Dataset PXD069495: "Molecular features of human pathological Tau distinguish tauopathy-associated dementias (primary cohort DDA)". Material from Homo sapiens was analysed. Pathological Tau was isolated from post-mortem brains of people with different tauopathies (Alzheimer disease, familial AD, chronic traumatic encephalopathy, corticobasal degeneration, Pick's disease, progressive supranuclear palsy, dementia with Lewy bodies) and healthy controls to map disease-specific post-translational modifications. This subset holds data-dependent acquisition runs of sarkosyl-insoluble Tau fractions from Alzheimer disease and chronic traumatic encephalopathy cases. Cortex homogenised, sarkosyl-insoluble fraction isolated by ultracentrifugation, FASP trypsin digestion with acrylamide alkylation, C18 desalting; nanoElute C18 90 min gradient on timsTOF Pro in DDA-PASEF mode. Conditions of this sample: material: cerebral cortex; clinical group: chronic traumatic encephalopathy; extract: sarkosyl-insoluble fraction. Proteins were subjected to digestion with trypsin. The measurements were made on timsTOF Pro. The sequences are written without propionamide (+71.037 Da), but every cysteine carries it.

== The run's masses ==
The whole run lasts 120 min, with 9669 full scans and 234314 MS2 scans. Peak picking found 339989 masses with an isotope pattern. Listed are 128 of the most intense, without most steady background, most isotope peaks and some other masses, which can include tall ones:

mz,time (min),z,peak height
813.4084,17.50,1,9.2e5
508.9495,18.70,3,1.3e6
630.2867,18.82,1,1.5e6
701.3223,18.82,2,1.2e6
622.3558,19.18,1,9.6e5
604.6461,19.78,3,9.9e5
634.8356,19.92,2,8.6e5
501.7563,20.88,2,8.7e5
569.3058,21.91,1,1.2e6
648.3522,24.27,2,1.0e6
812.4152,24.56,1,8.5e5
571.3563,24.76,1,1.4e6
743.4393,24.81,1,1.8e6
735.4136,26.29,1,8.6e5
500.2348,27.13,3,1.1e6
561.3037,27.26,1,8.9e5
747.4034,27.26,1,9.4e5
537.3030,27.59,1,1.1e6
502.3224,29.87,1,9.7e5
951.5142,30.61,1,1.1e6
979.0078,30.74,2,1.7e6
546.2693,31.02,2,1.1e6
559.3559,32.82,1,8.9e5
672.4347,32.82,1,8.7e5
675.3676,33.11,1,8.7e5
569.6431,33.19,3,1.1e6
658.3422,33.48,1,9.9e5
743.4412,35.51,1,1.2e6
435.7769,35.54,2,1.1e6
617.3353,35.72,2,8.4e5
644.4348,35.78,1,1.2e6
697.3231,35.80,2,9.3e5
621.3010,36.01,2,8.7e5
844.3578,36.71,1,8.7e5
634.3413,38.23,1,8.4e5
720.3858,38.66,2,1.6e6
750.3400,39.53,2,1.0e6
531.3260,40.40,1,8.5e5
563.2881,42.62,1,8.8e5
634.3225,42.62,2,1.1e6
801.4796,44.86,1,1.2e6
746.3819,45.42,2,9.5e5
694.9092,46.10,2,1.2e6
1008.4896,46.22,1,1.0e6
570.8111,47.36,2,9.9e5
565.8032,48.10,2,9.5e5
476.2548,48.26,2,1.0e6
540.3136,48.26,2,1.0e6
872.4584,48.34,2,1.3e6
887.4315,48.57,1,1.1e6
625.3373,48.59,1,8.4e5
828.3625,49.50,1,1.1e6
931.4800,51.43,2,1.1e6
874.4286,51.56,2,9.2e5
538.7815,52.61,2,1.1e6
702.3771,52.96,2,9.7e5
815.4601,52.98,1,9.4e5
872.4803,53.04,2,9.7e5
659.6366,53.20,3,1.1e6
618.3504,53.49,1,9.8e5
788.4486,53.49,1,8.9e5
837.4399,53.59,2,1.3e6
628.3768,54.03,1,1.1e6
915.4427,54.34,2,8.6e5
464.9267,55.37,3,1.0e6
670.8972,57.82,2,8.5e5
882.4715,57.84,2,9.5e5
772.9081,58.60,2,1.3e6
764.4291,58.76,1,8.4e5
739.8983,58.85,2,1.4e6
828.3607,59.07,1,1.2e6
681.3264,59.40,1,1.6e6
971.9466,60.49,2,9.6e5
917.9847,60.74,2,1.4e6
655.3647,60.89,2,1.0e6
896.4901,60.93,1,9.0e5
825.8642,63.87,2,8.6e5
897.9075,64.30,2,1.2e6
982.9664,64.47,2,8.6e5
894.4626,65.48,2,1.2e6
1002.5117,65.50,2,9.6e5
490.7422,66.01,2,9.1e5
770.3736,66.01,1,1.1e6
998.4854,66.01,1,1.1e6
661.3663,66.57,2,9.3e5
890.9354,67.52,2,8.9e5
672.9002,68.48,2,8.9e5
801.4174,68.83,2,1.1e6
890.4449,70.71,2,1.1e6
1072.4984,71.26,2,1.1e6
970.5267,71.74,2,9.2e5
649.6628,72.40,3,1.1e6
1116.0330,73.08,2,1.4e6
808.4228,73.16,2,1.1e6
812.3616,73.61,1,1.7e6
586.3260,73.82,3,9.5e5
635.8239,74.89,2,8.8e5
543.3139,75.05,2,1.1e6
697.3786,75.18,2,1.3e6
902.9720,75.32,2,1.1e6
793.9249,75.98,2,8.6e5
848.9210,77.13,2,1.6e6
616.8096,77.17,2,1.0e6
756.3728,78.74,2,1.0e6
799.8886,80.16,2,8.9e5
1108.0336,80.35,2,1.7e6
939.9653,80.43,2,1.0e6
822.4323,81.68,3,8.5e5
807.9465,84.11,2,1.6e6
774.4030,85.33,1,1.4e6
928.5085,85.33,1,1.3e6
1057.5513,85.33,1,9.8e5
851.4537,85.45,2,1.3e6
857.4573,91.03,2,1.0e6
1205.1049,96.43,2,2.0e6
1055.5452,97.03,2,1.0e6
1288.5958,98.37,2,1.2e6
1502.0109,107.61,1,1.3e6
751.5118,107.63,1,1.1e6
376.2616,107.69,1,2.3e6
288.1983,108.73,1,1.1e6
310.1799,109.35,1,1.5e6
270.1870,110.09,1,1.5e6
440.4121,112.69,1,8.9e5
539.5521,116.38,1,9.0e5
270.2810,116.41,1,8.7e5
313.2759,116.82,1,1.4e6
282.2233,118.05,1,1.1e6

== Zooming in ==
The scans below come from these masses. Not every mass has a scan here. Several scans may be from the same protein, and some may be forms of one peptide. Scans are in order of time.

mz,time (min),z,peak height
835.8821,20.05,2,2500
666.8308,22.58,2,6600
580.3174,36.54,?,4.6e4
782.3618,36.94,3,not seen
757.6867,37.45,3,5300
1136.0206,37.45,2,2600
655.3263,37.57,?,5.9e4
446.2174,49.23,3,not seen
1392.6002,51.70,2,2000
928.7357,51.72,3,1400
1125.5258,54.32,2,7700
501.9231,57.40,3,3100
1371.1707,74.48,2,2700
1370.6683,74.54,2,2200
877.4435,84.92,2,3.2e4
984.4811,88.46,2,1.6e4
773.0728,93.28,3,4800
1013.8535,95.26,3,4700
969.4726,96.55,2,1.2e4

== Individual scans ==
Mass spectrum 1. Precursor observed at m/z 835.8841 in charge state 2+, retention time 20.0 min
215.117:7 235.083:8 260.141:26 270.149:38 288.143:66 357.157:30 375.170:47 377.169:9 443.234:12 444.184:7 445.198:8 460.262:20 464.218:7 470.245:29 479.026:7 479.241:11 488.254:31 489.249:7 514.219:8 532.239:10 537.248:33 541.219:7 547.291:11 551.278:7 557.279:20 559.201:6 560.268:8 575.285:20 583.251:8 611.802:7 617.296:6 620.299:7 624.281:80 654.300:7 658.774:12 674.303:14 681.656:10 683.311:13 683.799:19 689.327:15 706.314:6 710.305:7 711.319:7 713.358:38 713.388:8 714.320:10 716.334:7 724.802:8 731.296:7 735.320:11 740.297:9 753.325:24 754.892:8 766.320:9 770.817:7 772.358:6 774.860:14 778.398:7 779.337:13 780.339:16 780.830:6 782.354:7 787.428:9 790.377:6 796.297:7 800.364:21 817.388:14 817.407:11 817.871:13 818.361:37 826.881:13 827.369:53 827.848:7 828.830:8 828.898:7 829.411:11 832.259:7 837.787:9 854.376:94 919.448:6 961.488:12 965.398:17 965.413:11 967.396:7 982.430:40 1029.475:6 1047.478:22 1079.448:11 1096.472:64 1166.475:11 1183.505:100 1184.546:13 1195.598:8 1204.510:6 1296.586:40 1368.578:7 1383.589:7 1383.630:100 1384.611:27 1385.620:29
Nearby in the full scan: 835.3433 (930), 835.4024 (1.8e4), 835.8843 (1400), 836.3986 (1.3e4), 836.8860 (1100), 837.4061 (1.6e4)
Matched peaks: y5 537.248 | y6 624.281 | y7 753.325 | y7²⁺ 377.169 | y8 854.376 | y9 982.430 | y10 1096.472 | y11 1183.505 | y12 1296.586 | y13 1383.630 | y14²⁺ 779.337 | b3 375.170 | b4 488.254 | b5 575.285 | b6 689.327 | b7 817.388 | b9 1047.478 | y7-H2O 735.320 | y9-NH3 965.413 | y10-NH3 1079.448 | y11-NH3 1166.475 | y11-H2O²⁺ 583.251 | y13-H2O²⁺ 683.311 | y13-NH3²⁺ 683.799 | y14-NH3²⁺ 770.817 | b3-H2O 357.157 | b4-H2O 470.245 | b5-H2O 557.279 | b7-NH3 800.364 | b9-H2O 1029.475 | b11-NH3 1204.510 | a2 260.141 | a5 547.291 | precursor-H2O²⁺ 826.881 | precursor-NH3²⁺ 827.369
Best candidate: LCSLSNQTESSSSEK (secure, 99%)
From: Probable E3 ubiquitin-protein ligase HECTD4 (HECTD4, Q9Y4D8)

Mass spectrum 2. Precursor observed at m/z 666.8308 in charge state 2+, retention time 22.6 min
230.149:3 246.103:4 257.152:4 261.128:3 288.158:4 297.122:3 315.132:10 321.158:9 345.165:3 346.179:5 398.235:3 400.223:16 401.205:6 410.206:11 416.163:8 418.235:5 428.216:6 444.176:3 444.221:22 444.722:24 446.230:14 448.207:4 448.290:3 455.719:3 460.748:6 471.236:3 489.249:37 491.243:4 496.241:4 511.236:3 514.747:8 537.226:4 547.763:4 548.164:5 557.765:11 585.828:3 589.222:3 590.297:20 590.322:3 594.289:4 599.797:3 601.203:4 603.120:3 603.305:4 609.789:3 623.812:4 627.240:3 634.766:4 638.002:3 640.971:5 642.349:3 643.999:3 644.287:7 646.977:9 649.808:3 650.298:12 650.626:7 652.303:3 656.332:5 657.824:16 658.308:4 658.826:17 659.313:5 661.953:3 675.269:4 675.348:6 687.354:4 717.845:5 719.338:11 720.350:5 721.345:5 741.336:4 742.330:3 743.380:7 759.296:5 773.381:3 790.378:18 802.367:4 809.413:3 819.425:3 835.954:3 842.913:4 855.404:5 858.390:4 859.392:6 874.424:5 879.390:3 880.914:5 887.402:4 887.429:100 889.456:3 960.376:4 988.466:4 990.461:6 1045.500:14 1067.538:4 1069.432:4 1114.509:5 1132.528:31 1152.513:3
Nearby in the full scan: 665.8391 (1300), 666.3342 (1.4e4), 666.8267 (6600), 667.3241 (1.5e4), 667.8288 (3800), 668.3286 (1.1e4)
Matched peaks: y2 321.158 | y4 489.249 | y5 590.297 | y6 719.338 | y7 790.378 | y8 887.429 | y8²⁺ 444.221 | y9 988.466 | y10 1045.500 | y11 1132.528 | b3 288.158 | b5 446.230 | y4-H2O 471.236 | y10-NH3²⁺ 514.747 | y11-H2O 1114.509 | y11-H2O²⁺ 557.765 | b5-H2O 428.216 | precursor-H2O²⁺ 657.824 | precursor-NH3²⁺ 658.308 | int PAETP 496.241 | y8²⁺ iso1 444.722
Best candidate: SISGTPAETPACK (secure, 99%)
From: Probable E3 ubiquitin-protein ligase HECTD4 (HECTD4, Q9Y4D8)

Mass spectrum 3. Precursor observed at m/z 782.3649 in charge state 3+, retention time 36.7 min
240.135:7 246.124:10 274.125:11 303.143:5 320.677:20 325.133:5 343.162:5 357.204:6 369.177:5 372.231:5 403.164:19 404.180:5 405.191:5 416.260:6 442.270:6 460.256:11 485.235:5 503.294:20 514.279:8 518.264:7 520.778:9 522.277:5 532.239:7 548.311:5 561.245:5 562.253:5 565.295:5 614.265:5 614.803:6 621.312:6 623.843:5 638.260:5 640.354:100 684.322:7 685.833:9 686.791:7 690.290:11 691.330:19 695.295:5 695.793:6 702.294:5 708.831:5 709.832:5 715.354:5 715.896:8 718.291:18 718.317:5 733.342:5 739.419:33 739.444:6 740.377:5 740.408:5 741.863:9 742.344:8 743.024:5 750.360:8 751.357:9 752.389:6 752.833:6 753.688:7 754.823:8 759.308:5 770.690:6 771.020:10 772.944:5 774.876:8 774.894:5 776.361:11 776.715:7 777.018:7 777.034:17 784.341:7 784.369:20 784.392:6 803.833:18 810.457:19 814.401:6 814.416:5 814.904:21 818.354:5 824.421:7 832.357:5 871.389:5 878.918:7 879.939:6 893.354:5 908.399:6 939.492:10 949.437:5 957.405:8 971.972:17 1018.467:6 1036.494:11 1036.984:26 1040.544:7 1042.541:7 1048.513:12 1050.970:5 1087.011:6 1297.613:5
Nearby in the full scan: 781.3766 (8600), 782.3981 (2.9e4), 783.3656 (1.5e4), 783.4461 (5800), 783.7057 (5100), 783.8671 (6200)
Matched peaks: y4 416.260 | y5 503.294 | y6 640.354 | y6²⁺ 320.677 | y7 739.419 | y8 810.457 | y9 939.492 | y10 1040.544 | y10²⁺ 520.778 | y13²⁺ 621.312 | y14²⁺ 685.833 | y15²⁺ 750.360 | y16²⁺ 814.401 | y17²⁺ 878.918 | y18²⁺ 971.972 | y19²⁺ 1036.494 | y19³⁺ 691.330 | b2 274.125 | b3 403.164 | b5 718.291 | b14²⁺ 803.833 | b7-H2O 957.405 | b12-NH3²⁺ 695.295 | b13-H2O²⁺ 759.308 | a2 246.124 | a5 690.290 | precursor-H2O³⁺ 776.361 | b12-NH3²⁺ iso1 695.793
Best candidate: CVEWEKEEGGSTEAVHSGLAR (secure, 99%)
From: Probable E3 ubiquitin-protein ligase HECTD4 (HECTD4, Q9Y4D8)

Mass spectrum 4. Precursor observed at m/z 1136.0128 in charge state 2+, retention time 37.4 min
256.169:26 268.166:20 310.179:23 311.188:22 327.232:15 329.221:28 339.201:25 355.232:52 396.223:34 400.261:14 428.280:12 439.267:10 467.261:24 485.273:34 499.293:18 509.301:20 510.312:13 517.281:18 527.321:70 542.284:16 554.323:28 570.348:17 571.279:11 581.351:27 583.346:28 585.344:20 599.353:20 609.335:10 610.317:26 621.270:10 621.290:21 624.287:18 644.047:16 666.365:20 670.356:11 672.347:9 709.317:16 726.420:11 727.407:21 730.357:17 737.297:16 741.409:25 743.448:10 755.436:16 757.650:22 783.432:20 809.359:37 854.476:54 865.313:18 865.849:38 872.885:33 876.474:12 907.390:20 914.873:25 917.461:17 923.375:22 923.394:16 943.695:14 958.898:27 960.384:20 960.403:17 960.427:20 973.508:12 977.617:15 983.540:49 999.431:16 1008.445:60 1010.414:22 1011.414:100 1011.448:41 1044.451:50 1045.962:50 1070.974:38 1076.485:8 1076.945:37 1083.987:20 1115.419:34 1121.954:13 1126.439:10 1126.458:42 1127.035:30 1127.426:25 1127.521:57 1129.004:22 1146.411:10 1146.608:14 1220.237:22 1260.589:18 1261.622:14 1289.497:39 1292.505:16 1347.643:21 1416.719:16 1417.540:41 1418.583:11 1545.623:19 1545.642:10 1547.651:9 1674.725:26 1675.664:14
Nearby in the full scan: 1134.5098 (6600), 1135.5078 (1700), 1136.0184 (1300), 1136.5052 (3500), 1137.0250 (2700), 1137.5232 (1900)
Matched peaks: y2 310.179 | y4 621.290 | y6 809.359 | y8 1011.414 | y9 1126.439 | y10 1289.497 | y12 1545.623 | y15²⁺ 923.394 | y16²⁺ 958.898 | y17²⁺ 1008.445 | b3 256.169 | b4 355.232 | b6 527.321 | b8 726.420 | b9 854.476 | b13 1347.643 | y15-NH3²⁺ 914.873 | y17-H2O²⁺ 999.431 | y19-NH3²⁺ 1070.974 | b6-H2O 509.301 | precursor-H2O²⁺ 1127.035 | precursor-NH3²⁺ 1127.521
Best candidate: IAAVATAQQQYDSDTSCHYK (probable, 90%)
From: Probable E3 ubiquitin-protein ligase HECTD4 (HECTD4, Q9Y4D8)

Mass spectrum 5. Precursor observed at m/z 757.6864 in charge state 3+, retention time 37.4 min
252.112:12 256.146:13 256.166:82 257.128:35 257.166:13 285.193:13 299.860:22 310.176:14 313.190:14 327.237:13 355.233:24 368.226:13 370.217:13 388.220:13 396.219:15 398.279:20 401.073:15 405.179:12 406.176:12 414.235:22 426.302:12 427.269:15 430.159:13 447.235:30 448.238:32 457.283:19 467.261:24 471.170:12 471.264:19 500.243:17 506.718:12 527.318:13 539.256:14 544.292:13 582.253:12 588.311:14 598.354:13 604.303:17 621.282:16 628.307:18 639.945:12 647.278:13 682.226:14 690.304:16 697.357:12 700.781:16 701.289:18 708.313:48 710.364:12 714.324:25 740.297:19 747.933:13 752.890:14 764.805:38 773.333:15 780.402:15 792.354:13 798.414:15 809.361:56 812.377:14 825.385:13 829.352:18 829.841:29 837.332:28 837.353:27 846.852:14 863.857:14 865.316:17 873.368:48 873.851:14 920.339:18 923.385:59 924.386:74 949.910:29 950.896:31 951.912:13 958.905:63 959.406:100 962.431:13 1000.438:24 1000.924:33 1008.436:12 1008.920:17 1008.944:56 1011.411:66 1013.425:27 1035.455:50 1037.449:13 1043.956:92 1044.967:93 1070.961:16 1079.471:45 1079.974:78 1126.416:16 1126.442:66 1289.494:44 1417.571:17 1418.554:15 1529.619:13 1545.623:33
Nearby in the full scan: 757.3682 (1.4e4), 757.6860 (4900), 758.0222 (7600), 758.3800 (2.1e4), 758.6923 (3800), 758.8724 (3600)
The same neutral mass as scan 4, at another charge and at about the same time. Recurring here: that scan's y6, y8, y9, y10, y12, y15²⁺, y16²⁺ and y17²⁺.
Matched peaks: y2 310.176 | y3 447.235 | y4 621.282 | y5 708.313 | y6 809.361 | y6²⁺ 405.179 | y7 924.386 | y8 1011.411 | y9 1126.442 | y10 1289.494 | y11 1417.571 | y12 1545.623 | y13²⁺ 837.353 | y15²⁺ 923.385 | y16²⁺ 958.905 | y17²⁺ 1008.436 | y18²⁺ 1043.956 | y19²⁺ 1079.471 | b3 256.166 | b4 355.233 | b6 527.318 | b7 598.354 | y5-H2O 690.304 | y11-NH3²⁺ 700.781 | y12-NH3²⁺ 764.805 | y14-H2O²⁺ 863.857 | y16-H2O²⁺ 949.910 | y18-NH3²⁺ 1035.455 | y19-NH3²⁺ 1070.961 | a4 327.237 | y11-NH3²⁺ iso1 701.289 | y16²⁺ iso1 959.406 | y19²⁺ iso1 1079.974
Best candidate: IAAVATAQQQYDSDTSCHYK (secure, 99%)
From: Probable E3 ubiquitin-protein ligase HECTD4 (HECTD4, Q9Y4D8)

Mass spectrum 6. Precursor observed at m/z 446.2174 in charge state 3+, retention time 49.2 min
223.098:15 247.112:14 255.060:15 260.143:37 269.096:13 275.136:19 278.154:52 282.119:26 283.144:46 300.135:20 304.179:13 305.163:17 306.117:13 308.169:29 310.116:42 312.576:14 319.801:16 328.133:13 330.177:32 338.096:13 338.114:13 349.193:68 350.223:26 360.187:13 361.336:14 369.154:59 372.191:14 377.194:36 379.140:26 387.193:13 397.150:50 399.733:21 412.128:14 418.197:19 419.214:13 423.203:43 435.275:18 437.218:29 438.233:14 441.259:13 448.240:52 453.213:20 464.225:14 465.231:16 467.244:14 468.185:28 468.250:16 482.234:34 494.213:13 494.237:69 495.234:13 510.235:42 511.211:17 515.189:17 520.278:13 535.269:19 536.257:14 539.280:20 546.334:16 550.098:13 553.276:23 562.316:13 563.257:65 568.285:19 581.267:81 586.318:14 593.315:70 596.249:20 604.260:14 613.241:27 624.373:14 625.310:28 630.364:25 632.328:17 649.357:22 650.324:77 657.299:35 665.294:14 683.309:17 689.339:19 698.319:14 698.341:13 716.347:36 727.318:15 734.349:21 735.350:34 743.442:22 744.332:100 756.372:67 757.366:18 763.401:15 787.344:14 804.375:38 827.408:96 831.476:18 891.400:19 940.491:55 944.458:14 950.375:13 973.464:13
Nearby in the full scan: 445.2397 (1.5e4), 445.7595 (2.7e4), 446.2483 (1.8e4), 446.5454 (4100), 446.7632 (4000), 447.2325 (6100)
Matched peaks: none
Best candidate: none found

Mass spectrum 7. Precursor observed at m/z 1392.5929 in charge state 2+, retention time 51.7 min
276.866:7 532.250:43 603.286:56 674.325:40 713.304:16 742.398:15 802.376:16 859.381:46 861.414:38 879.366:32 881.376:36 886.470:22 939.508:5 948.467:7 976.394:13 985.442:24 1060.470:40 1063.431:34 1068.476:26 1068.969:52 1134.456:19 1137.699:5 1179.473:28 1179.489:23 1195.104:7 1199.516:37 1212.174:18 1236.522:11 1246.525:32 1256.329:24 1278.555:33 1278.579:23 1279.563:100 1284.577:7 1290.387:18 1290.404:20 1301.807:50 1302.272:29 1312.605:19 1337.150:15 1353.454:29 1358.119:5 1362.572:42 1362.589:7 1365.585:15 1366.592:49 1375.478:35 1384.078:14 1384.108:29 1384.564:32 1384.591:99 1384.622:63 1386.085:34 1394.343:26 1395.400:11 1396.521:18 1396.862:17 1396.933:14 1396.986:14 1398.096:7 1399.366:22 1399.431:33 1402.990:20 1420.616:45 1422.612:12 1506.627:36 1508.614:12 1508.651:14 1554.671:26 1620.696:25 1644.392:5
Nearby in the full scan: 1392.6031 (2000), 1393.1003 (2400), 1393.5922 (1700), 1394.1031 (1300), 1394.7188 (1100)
Matched peaks: y5 532.250 | y6 603.286 | y7 674.325 | y9 802.376 | y13 1060.470 | y16 1362.589 | y18 1506.627 | b7 879.366 | b9 1179.489 | b10 1278.555 | b11 1365.585 | b12 1422.612 | y12-H2O 985.442 | b8-NH3 976.394 | precursor-NH3²⁺ 1384.078
Best candidate: LYDEETQNWVSGGACGGSGGAAAGDQGR (probable, 90%)
From: Probable E3 ubiquitin-protein ligase HECTD4 (HECTD4, Q9Y4D8)

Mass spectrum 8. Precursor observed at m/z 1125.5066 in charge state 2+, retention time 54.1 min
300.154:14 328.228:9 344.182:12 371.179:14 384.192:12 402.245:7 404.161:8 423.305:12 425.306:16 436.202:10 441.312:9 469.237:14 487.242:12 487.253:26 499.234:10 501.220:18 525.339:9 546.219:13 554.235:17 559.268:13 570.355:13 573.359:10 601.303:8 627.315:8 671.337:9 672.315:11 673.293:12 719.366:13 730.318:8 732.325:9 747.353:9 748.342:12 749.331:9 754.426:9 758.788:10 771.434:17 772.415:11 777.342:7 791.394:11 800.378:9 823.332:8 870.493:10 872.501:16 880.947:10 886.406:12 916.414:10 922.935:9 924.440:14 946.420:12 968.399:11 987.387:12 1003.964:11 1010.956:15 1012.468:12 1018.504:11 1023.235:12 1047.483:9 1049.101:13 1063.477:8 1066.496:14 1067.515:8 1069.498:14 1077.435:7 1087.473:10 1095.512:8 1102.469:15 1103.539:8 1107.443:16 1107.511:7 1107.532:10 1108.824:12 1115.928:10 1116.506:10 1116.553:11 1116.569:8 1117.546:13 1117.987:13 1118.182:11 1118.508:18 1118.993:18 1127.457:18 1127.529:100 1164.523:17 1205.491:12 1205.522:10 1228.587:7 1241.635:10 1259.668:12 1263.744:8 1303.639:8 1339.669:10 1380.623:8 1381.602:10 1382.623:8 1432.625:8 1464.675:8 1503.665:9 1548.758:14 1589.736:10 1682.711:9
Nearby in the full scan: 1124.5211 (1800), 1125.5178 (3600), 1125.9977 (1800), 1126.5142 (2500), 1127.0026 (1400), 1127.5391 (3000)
Matched peaks: y4 487.253 | y8 886.406 | y13 1432.625 | y14 1503.665 | y18²⁺ 1010.956 | b3 404.161 | b4 501.220 | b6 747.353 | y4-H2O 469.237 | b6-NH3 730.318 | b7-H2O 800.378 | precursor-H2O²⁺ 1116.506
Best candidate: TQCPVFAEVGCSPCGAPDQK (probable, 90%)
From: Probable E3 ubiquitin-protein ligase HECTD4 (HECTD4, Q9Y4D8)
Another precursor seems to contribute: ILTLESNVDTTANSSCQINR, charge 2, m/z 1125.56; its peaks: y3 402.245 | b4 441.312 | b5 570.355 | b7 771.434 | b8 870.493 | y12 1380.623

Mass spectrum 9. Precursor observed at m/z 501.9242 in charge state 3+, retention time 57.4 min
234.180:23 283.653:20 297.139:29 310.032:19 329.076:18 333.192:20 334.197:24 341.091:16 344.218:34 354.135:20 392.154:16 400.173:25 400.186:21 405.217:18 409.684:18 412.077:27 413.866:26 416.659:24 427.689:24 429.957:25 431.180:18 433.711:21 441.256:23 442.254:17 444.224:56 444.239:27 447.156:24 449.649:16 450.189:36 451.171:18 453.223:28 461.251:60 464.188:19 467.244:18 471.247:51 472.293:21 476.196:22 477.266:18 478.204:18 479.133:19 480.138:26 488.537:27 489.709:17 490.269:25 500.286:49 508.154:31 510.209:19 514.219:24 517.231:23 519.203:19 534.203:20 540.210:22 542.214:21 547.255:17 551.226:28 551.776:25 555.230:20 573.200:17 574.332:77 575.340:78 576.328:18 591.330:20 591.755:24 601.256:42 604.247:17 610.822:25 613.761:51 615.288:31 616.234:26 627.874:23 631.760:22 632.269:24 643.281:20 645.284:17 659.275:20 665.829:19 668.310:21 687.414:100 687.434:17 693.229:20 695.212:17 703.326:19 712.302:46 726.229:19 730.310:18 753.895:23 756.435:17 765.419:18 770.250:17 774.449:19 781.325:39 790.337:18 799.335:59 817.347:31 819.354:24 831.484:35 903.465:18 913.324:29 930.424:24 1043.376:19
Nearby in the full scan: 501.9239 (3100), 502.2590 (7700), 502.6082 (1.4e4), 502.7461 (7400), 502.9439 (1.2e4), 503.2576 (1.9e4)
Matched peaks: y2 333.192 | y3 461.251 | y4 574.332 | y5 687.414 | y5²⁺ 344.218 | y6 774.449 | b6 643.281 | b7 730.310 | b8 817.347 | b9 930.424 | y3-NH3 444.224 | y6-H2O 756.435 | b4-H2O 453.223 | b7-H2O 712.302 | b8-H2O 799.335 | b8-H2O²⁺ 400.173 | a6 615.288
Best candidate: AVHYN[+0.9840]GSSLLQWK (probable, 95%)
From: Probable E3 ubiquitin-protein ligase HECTD4 (HECTD4, Q9Y4D8)

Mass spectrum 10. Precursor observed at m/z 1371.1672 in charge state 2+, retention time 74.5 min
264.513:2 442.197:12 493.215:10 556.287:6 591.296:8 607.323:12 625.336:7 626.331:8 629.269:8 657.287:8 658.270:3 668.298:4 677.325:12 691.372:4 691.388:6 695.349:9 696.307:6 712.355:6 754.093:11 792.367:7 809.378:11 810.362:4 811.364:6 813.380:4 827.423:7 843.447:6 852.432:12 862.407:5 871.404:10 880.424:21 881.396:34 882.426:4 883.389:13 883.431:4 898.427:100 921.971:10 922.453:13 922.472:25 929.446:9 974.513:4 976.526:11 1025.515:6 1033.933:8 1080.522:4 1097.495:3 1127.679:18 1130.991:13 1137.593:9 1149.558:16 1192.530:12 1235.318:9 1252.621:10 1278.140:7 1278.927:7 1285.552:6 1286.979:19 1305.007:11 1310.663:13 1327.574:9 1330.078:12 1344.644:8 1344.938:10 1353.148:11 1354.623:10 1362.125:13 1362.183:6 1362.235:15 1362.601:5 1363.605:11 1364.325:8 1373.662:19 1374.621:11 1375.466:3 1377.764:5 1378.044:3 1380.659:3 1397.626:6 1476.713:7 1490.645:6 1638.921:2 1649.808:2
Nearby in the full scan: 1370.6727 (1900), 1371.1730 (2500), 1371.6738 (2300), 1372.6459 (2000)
Matched peaks: y6 691.372 | y9 974.513 | y10 1137.593 | y12 1380.659 | y15 1649.808 | y17²⁺ 922.453 | y25²⁺ 1278.140 | b5 442.197 | b7 657.287 | b10 898.427 | b16 1476.713 | b8-H2O 696.307 | b9-H2O 809.378 | b9-NH3 810.362 | b10-H2O 880.424 | b10-NH3 881.396 | b15-NH3 1344.644 | precursor-H2O²⁺ 1362.183
Best candidate: DASPANTGLAPPPTADQYPSVVLSTDR[+0.9840] (outside chance, 35%); alternatively none of these (favoured, 65%)
From: Probable E3 ubiquitin-protein ligase HECTD4 (HECTD4, Q9Y4D8), if the peptide is right

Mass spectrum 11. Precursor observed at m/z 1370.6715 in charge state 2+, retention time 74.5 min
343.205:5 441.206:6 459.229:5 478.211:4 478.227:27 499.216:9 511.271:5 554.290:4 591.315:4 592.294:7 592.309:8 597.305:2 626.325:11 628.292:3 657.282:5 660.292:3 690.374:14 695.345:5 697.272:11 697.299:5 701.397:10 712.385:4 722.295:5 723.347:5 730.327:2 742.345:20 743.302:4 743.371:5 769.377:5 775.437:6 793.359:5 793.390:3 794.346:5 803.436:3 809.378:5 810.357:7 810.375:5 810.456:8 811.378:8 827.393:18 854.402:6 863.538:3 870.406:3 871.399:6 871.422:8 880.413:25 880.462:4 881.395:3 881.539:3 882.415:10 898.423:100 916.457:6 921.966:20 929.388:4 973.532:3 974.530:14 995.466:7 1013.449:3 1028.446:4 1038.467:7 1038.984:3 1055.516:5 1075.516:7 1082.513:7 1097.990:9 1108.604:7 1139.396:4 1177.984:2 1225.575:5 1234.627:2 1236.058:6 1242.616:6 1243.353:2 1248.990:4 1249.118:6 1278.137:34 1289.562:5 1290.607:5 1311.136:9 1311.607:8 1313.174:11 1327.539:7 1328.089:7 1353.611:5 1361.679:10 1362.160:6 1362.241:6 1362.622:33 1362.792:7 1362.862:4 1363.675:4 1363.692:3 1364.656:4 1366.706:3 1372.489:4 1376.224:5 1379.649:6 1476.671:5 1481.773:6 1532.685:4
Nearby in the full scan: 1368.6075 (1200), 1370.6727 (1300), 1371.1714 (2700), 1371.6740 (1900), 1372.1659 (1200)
Matched peaks: y4 478.227 | y5 591.315 | y6 690.374 | y9 973.532 | y17²⁺ 921.966 | y26²⁺ 1313.174 | b7 657.282 | b9 827.393 | b10 898.423 | b11 995.466 | b14 1290.607 | b15 1361.679 | b16 1476.671 | b8-NH3 697.272 | b9-H2O 809.378 | b9-NH3 810.357 | b10-H2O 880.413 | b10-NH3 881.395 | b12-NH3 1075.516 | precursor-NH3²⁺ 1362.160 | int PANTG 441.206 | int PANTGL 554.290
Best candidate: DASPANTGLAPPPTADQYPSVVLSTDR (probable, 90%)
From: Probable E3 ubiquitin-protein ligase HECTD4 (HECTD4, Q9Y4D8)

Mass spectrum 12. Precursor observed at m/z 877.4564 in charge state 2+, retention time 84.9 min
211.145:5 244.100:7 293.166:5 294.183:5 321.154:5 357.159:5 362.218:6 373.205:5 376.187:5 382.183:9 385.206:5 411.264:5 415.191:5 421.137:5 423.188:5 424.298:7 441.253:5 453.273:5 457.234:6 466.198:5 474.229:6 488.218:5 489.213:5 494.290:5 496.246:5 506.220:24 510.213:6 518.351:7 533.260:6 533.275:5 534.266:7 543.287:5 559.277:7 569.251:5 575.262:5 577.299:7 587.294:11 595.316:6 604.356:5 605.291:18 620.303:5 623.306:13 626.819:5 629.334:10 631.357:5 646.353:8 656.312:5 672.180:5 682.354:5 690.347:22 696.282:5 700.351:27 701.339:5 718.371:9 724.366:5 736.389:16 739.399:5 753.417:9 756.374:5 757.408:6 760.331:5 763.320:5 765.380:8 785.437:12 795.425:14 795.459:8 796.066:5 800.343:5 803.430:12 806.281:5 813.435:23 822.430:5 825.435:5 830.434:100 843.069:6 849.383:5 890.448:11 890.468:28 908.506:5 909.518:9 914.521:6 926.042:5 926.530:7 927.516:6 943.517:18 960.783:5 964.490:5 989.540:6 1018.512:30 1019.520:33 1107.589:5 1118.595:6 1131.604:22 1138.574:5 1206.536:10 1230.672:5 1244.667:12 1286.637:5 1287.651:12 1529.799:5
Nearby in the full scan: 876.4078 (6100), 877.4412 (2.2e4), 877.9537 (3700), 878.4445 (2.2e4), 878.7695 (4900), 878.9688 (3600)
Matched peaks: y4 506.220 | y6 690.347 | y7 803.430 | y8 890.448 | y9 1018.512 | y10 1131.604 | y11 1244.667 | b5 510.213 | b6 623.306 | b7 736.389 | y4-H2O 488.218 | y15-NH3²⁺ 825.435 | b6-H2O 605.291 | b7-H2O 718.371 | b11-NH3 1118.595 | b12-H2O 1230.672 | int SSFT 423.188 | y9 iso1 1019.520
Best candidate: SSSFTLLQSLAIEDSR (probable, 90%)
From: Probable E3 ubiquitin-protein ligase HECTD4 (HECTD4, Q9Y4D8)

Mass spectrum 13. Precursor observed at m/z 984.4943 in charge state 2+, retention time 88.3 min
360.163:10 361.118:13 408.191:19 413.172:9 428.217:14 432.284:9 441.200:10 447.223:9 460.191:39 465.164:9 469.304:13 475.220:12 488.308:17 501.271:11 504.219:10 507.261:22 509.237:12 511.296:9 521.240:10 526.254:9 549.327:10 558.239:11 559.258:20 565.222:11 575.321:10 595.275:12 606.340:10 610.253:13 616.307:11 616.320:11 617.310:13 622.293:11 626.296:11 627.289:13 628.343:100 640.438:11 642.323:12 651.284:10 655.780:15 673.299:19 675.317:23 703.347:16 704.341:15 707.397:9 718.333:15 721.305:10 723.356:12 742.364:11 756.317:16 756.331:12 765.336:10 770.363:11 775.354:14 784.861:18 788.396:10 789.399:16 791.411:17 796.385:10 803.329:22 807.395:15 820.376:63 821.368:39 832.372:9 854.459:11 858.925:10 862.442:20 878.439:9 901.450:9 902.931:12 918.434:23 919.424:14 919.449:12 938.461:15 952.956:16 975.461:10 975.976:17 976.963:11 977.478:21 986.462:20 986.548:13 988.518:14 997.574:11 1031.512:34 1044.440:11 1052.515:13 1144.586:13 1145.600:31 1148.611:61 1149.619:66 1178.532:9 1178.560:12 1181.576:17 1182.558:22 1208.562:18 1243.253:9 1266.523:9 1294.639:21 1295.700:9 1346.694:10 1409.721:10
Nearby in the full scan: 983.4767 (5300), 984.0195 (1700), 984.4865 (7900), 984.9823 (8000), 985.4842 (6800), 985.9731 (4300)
Matched peaks: y3 408.191 | y4 507.261 | y5 606.340 | y11 1148.611 | y12 1295.700 | y13 1409.721 | b4 460.191 | b5 559.258 | b6 673.299 | b7 820.376 | b7-NH3 803.329 | precursor-NH3²⁺ 975.976 | y11 iso1 1149.619
Best candidate: VNMDVNFPGAAFVVVSCK (probable, 90%)
From: Probable E3 ubiquitin-protein ligase HECTD4 (HECTD4, Q9Y4D8)
Another precursor seems to contribute: SSCVNILENFYPLEGGR, charge 2, m/z 984.99; its peaks: y6 628.343 | b6 675.317 | b7 788.396 | y7 791.411 | y9 1052.515 | b10 1178.560

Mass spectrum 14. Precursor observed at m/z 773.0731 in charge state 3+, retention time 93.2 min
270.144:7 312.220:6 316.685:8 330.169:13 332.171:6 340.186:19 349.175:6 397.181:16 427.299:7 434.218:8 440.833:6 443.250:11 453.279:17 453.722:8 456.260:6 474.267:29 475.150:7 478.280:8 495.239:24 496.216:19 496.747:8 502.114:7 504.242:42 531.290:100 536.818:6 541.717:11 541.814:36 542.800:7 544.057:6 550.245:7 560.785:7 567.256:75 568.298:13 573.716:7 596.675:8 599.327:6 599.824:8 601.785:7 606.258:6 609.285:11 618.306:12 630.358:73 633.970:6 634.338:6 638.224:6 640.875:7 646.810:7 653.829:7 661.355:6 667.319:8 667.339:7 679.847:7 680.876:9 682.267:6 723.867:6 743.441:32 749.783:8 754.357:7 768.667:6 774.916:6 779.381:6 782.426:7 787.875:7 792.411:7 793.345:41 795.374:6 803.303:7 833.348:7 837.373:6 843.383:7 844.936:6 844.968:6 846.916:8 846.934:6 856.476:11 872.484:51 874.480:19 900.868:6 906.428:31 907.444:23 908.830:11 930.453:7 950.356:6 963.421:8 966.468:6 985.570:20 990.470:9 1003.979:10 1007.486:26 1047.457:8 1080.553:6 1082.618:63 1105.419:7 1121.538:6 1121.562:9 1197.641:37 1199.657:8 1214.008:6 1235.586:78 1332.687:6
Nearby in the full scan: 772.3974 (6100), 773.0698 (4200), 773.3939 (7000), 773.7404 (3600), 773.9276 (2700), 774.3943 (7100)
Matched peaks: y4 474.267 | y5 531.290 | y6 630.358 | y7 743.441 | y8 872.484 | y9 985.570 | y10 1082.618 | y10²⁺ 541.814 | y11 1197.641 | y11²⁺ 599.327 | b5 496.216 | b6 567.256 | b8 793.345 | b8²⁺ 397.181 | b9 906.428 | b9²⁺ 453.722 | b10 1007.486 | b10²⁺ 504.242 | b11²⁺ 560.785 | b12 1235.586 | b12²⁺ 618.306 | y4-H2O 456.260 | b10-H2O²⁺ 495.239 | b12-H2O²⁺ 609.285 | int TLD 330.169 | int PEI 340.186 | int ITLD 443.250 | y11²⁺ iso1 599.824
Best candidate: TADHAAPEITLDPLEIVGGEIR (secure, 99%)
From: Probable E3 ubiquitin-protein ligase HECTD4 (HECTD4, Q9Y4D8)

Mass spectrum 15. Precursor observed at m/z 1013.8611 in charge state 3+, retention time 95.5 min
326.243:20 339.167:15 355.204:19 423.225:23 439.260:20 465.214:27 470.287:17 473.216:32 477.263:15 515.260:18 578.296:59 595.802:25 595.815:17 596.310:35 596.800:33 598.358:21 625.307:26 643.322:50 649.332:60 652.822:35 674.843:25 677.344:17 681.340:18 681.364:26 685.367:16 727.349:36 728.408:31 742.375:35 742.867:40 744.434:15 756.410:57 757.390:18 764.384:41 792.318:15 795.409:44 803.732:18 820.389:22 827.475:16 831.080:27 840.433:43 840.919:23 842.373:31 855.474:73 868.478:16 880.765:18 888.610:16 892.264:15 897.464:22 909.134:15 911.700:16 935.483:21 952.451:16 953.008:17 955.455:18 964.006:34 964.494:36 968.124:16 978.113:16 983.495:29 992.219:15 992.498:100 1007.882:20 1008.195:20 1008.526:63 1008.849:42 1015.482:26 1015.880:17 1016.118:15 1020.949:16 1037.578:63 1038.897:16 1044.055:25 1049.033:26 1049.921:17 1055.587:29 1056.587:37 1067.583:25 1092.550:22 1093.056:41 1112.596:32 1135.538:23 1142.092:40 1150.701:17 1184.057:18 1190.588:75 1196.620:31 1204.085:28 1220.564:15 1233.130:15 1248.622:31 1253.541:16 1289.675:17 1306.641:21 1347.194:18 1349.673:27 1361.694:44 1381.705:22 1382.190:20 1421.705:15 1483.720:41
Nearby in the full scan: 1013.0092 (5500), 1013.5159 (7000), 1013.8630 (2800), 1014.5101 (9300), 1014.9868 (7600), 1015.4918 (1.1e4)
Matched peaks: y7 677.344 | y8 764.384 | y10 964.494 | y12 1190.588 | y12²⁺ 595.802 | y13²⁺ 652.822 | y20²⁺ 992.498 | y21²⁺ 1049.033 | y22²⁺ 1092.550 | y23²⁺ 1142.092 | b4 473.216 | b6 643.322 | b7 756.410 | b8 855.474 | b10 1055.587 | b11 1112.596 | y9-H2O²⁺ 423.225 | y19-NH3²⁺ 955.455 | y20-H2O²⁺ 983.495 | b6-H2O 625.307 | b10-H2O 1037.578 | b13-NH3 1289.675 | a7 728.408 | a8 827.475 | int LIV 326.243 | b10 iso1 1056.587 | y22²⁺ iso1 1093.056
Best candidate: WAQSGLIVSIGPPVESINPETVSGLSTGDK as its M+1 isotope (probable, 90%)
From: Probable E3 ubiquitin-protein ligase HECTD4 (HECTD4, Q9Y4D8)

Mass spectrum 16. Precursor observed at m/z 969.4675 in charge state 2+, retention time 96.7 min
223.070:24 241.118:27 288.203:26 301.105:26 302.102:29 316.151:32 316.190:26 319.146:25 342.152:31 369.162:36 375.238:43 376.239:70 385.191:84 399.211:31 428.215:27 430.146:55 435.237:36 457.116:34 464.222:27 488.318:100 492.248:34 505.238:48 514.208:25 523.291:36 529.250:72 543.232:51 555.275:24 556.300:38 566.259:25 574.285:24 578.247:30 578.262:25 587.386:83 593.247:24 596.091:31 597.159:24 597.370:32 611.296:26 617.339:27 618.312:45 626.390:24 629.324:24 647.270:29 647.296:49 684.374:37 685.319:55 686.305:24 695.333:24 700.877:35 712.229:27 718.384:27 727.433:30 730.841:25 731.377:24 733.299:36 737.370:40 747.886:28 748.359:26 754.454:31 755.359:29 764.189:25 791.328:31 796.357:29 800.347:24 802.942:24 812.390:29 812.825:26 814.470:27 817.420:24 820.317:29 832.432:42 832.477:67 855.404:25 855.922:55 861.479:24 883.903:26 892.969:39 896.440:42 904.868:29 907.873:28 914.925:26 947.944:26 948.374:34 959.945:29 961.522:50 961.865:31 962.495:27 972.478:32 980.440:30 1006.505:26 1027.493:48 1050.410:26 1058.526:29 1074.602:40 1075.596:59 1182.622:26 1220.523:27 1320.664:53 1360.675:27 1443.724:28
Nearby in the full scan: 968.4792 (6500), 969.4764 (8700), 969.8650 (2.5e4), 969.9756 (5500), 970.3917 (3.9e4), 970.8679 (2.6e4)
Matched peaks: y2 288.203 | y3 375.238 | y4 488.318 | y5 587.386 | y7 832.477 | y8 961.522 | y9 1074.602 | y12 1360.675 | y15²⁺ 855.404 | b3 316.151 | b5 578.247 | b11 1220.523 | y7-H2O 814.470 | y16-NH3²⁺ 896.440
Best candidate: EVSFDGNDLENMVLSLR (secure, 99%)
From: Probable E3 ubiquitin-protein ligase HECTD4 (HECTD4, Q9Y4D8)

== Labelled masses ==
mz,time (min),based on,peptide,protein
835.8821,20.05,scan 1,LCSLSNQTESSSSEK,HECTD4
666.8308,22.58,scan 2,SISGTPAETPACK,HECTD4
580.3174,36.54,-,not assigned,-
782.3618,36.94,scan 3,CVEWEKEEGGSTEAVHSGLAR,HECTD4
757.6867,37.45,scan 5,IAAVATAQQQYDSDTSCHYK,HECTD4
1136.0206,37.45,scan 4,IAAVATAQQQYDSDTSCHYK,HECTD4
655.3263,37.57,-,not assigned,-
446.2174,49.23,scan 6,not assigned,-
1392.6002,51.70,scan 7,LYDEETQNWVSGGACGGSGGAAAGDQGR,HECTD4
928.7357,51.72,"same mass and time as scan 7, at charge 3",LYDEETQNWVSGGACGGSGGAAAGDQGR,HECTD4
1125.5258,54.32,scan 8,TQCPVFAEVGCSPCGAPDQK,HECTD4
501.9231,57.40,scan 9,AVHYN[+0.9840]GSSLLQWK,HECTD4
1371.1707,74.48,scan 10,DASPANTGLAPPPTADQYPSVVLSTDR[+0.9840] (only a guess),"HECTD4, if the peptide is right"
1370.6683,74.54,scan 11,DASPANTGLAPPPTADQYPSVVLSTDR,HECTD4
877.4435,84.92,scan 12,SSSFTLLQSLAIEDSR,HECTD4
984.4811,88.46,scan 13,VNMDVNFPGAAFVVVSCK,HECTD4
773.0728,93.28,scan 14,TADHAAPEITLDPLEIVGGEIR,HECTD4
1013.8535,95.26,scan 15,WAQSGLIVSIGPPVESINPETVSGLSTGDK as its M+1 isotope,HECTD4
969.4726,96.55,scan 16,EVSFDGNDLENMVLSLR,HECTD4

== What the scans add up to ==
- Scans 1, 2, 3, 4, 5, 7, 8, 9, 11, 12, 13, 14, 15 and 16: 13 peptides of Probable E3 ubiquitin-protein ligase HECTD4 (HECTD4, Q9Y4D8). These scans cover residues 584-603, 1008-1024, 1073-1085, 1137-1152, 1298-1312, 1334-1354, 1598-1627, 2044-2056, 2192-2211, 2581-2598, 2644-2670, 2800-2827 and 3578-3599 of its 3996 residues. Scan 10 may belong here too.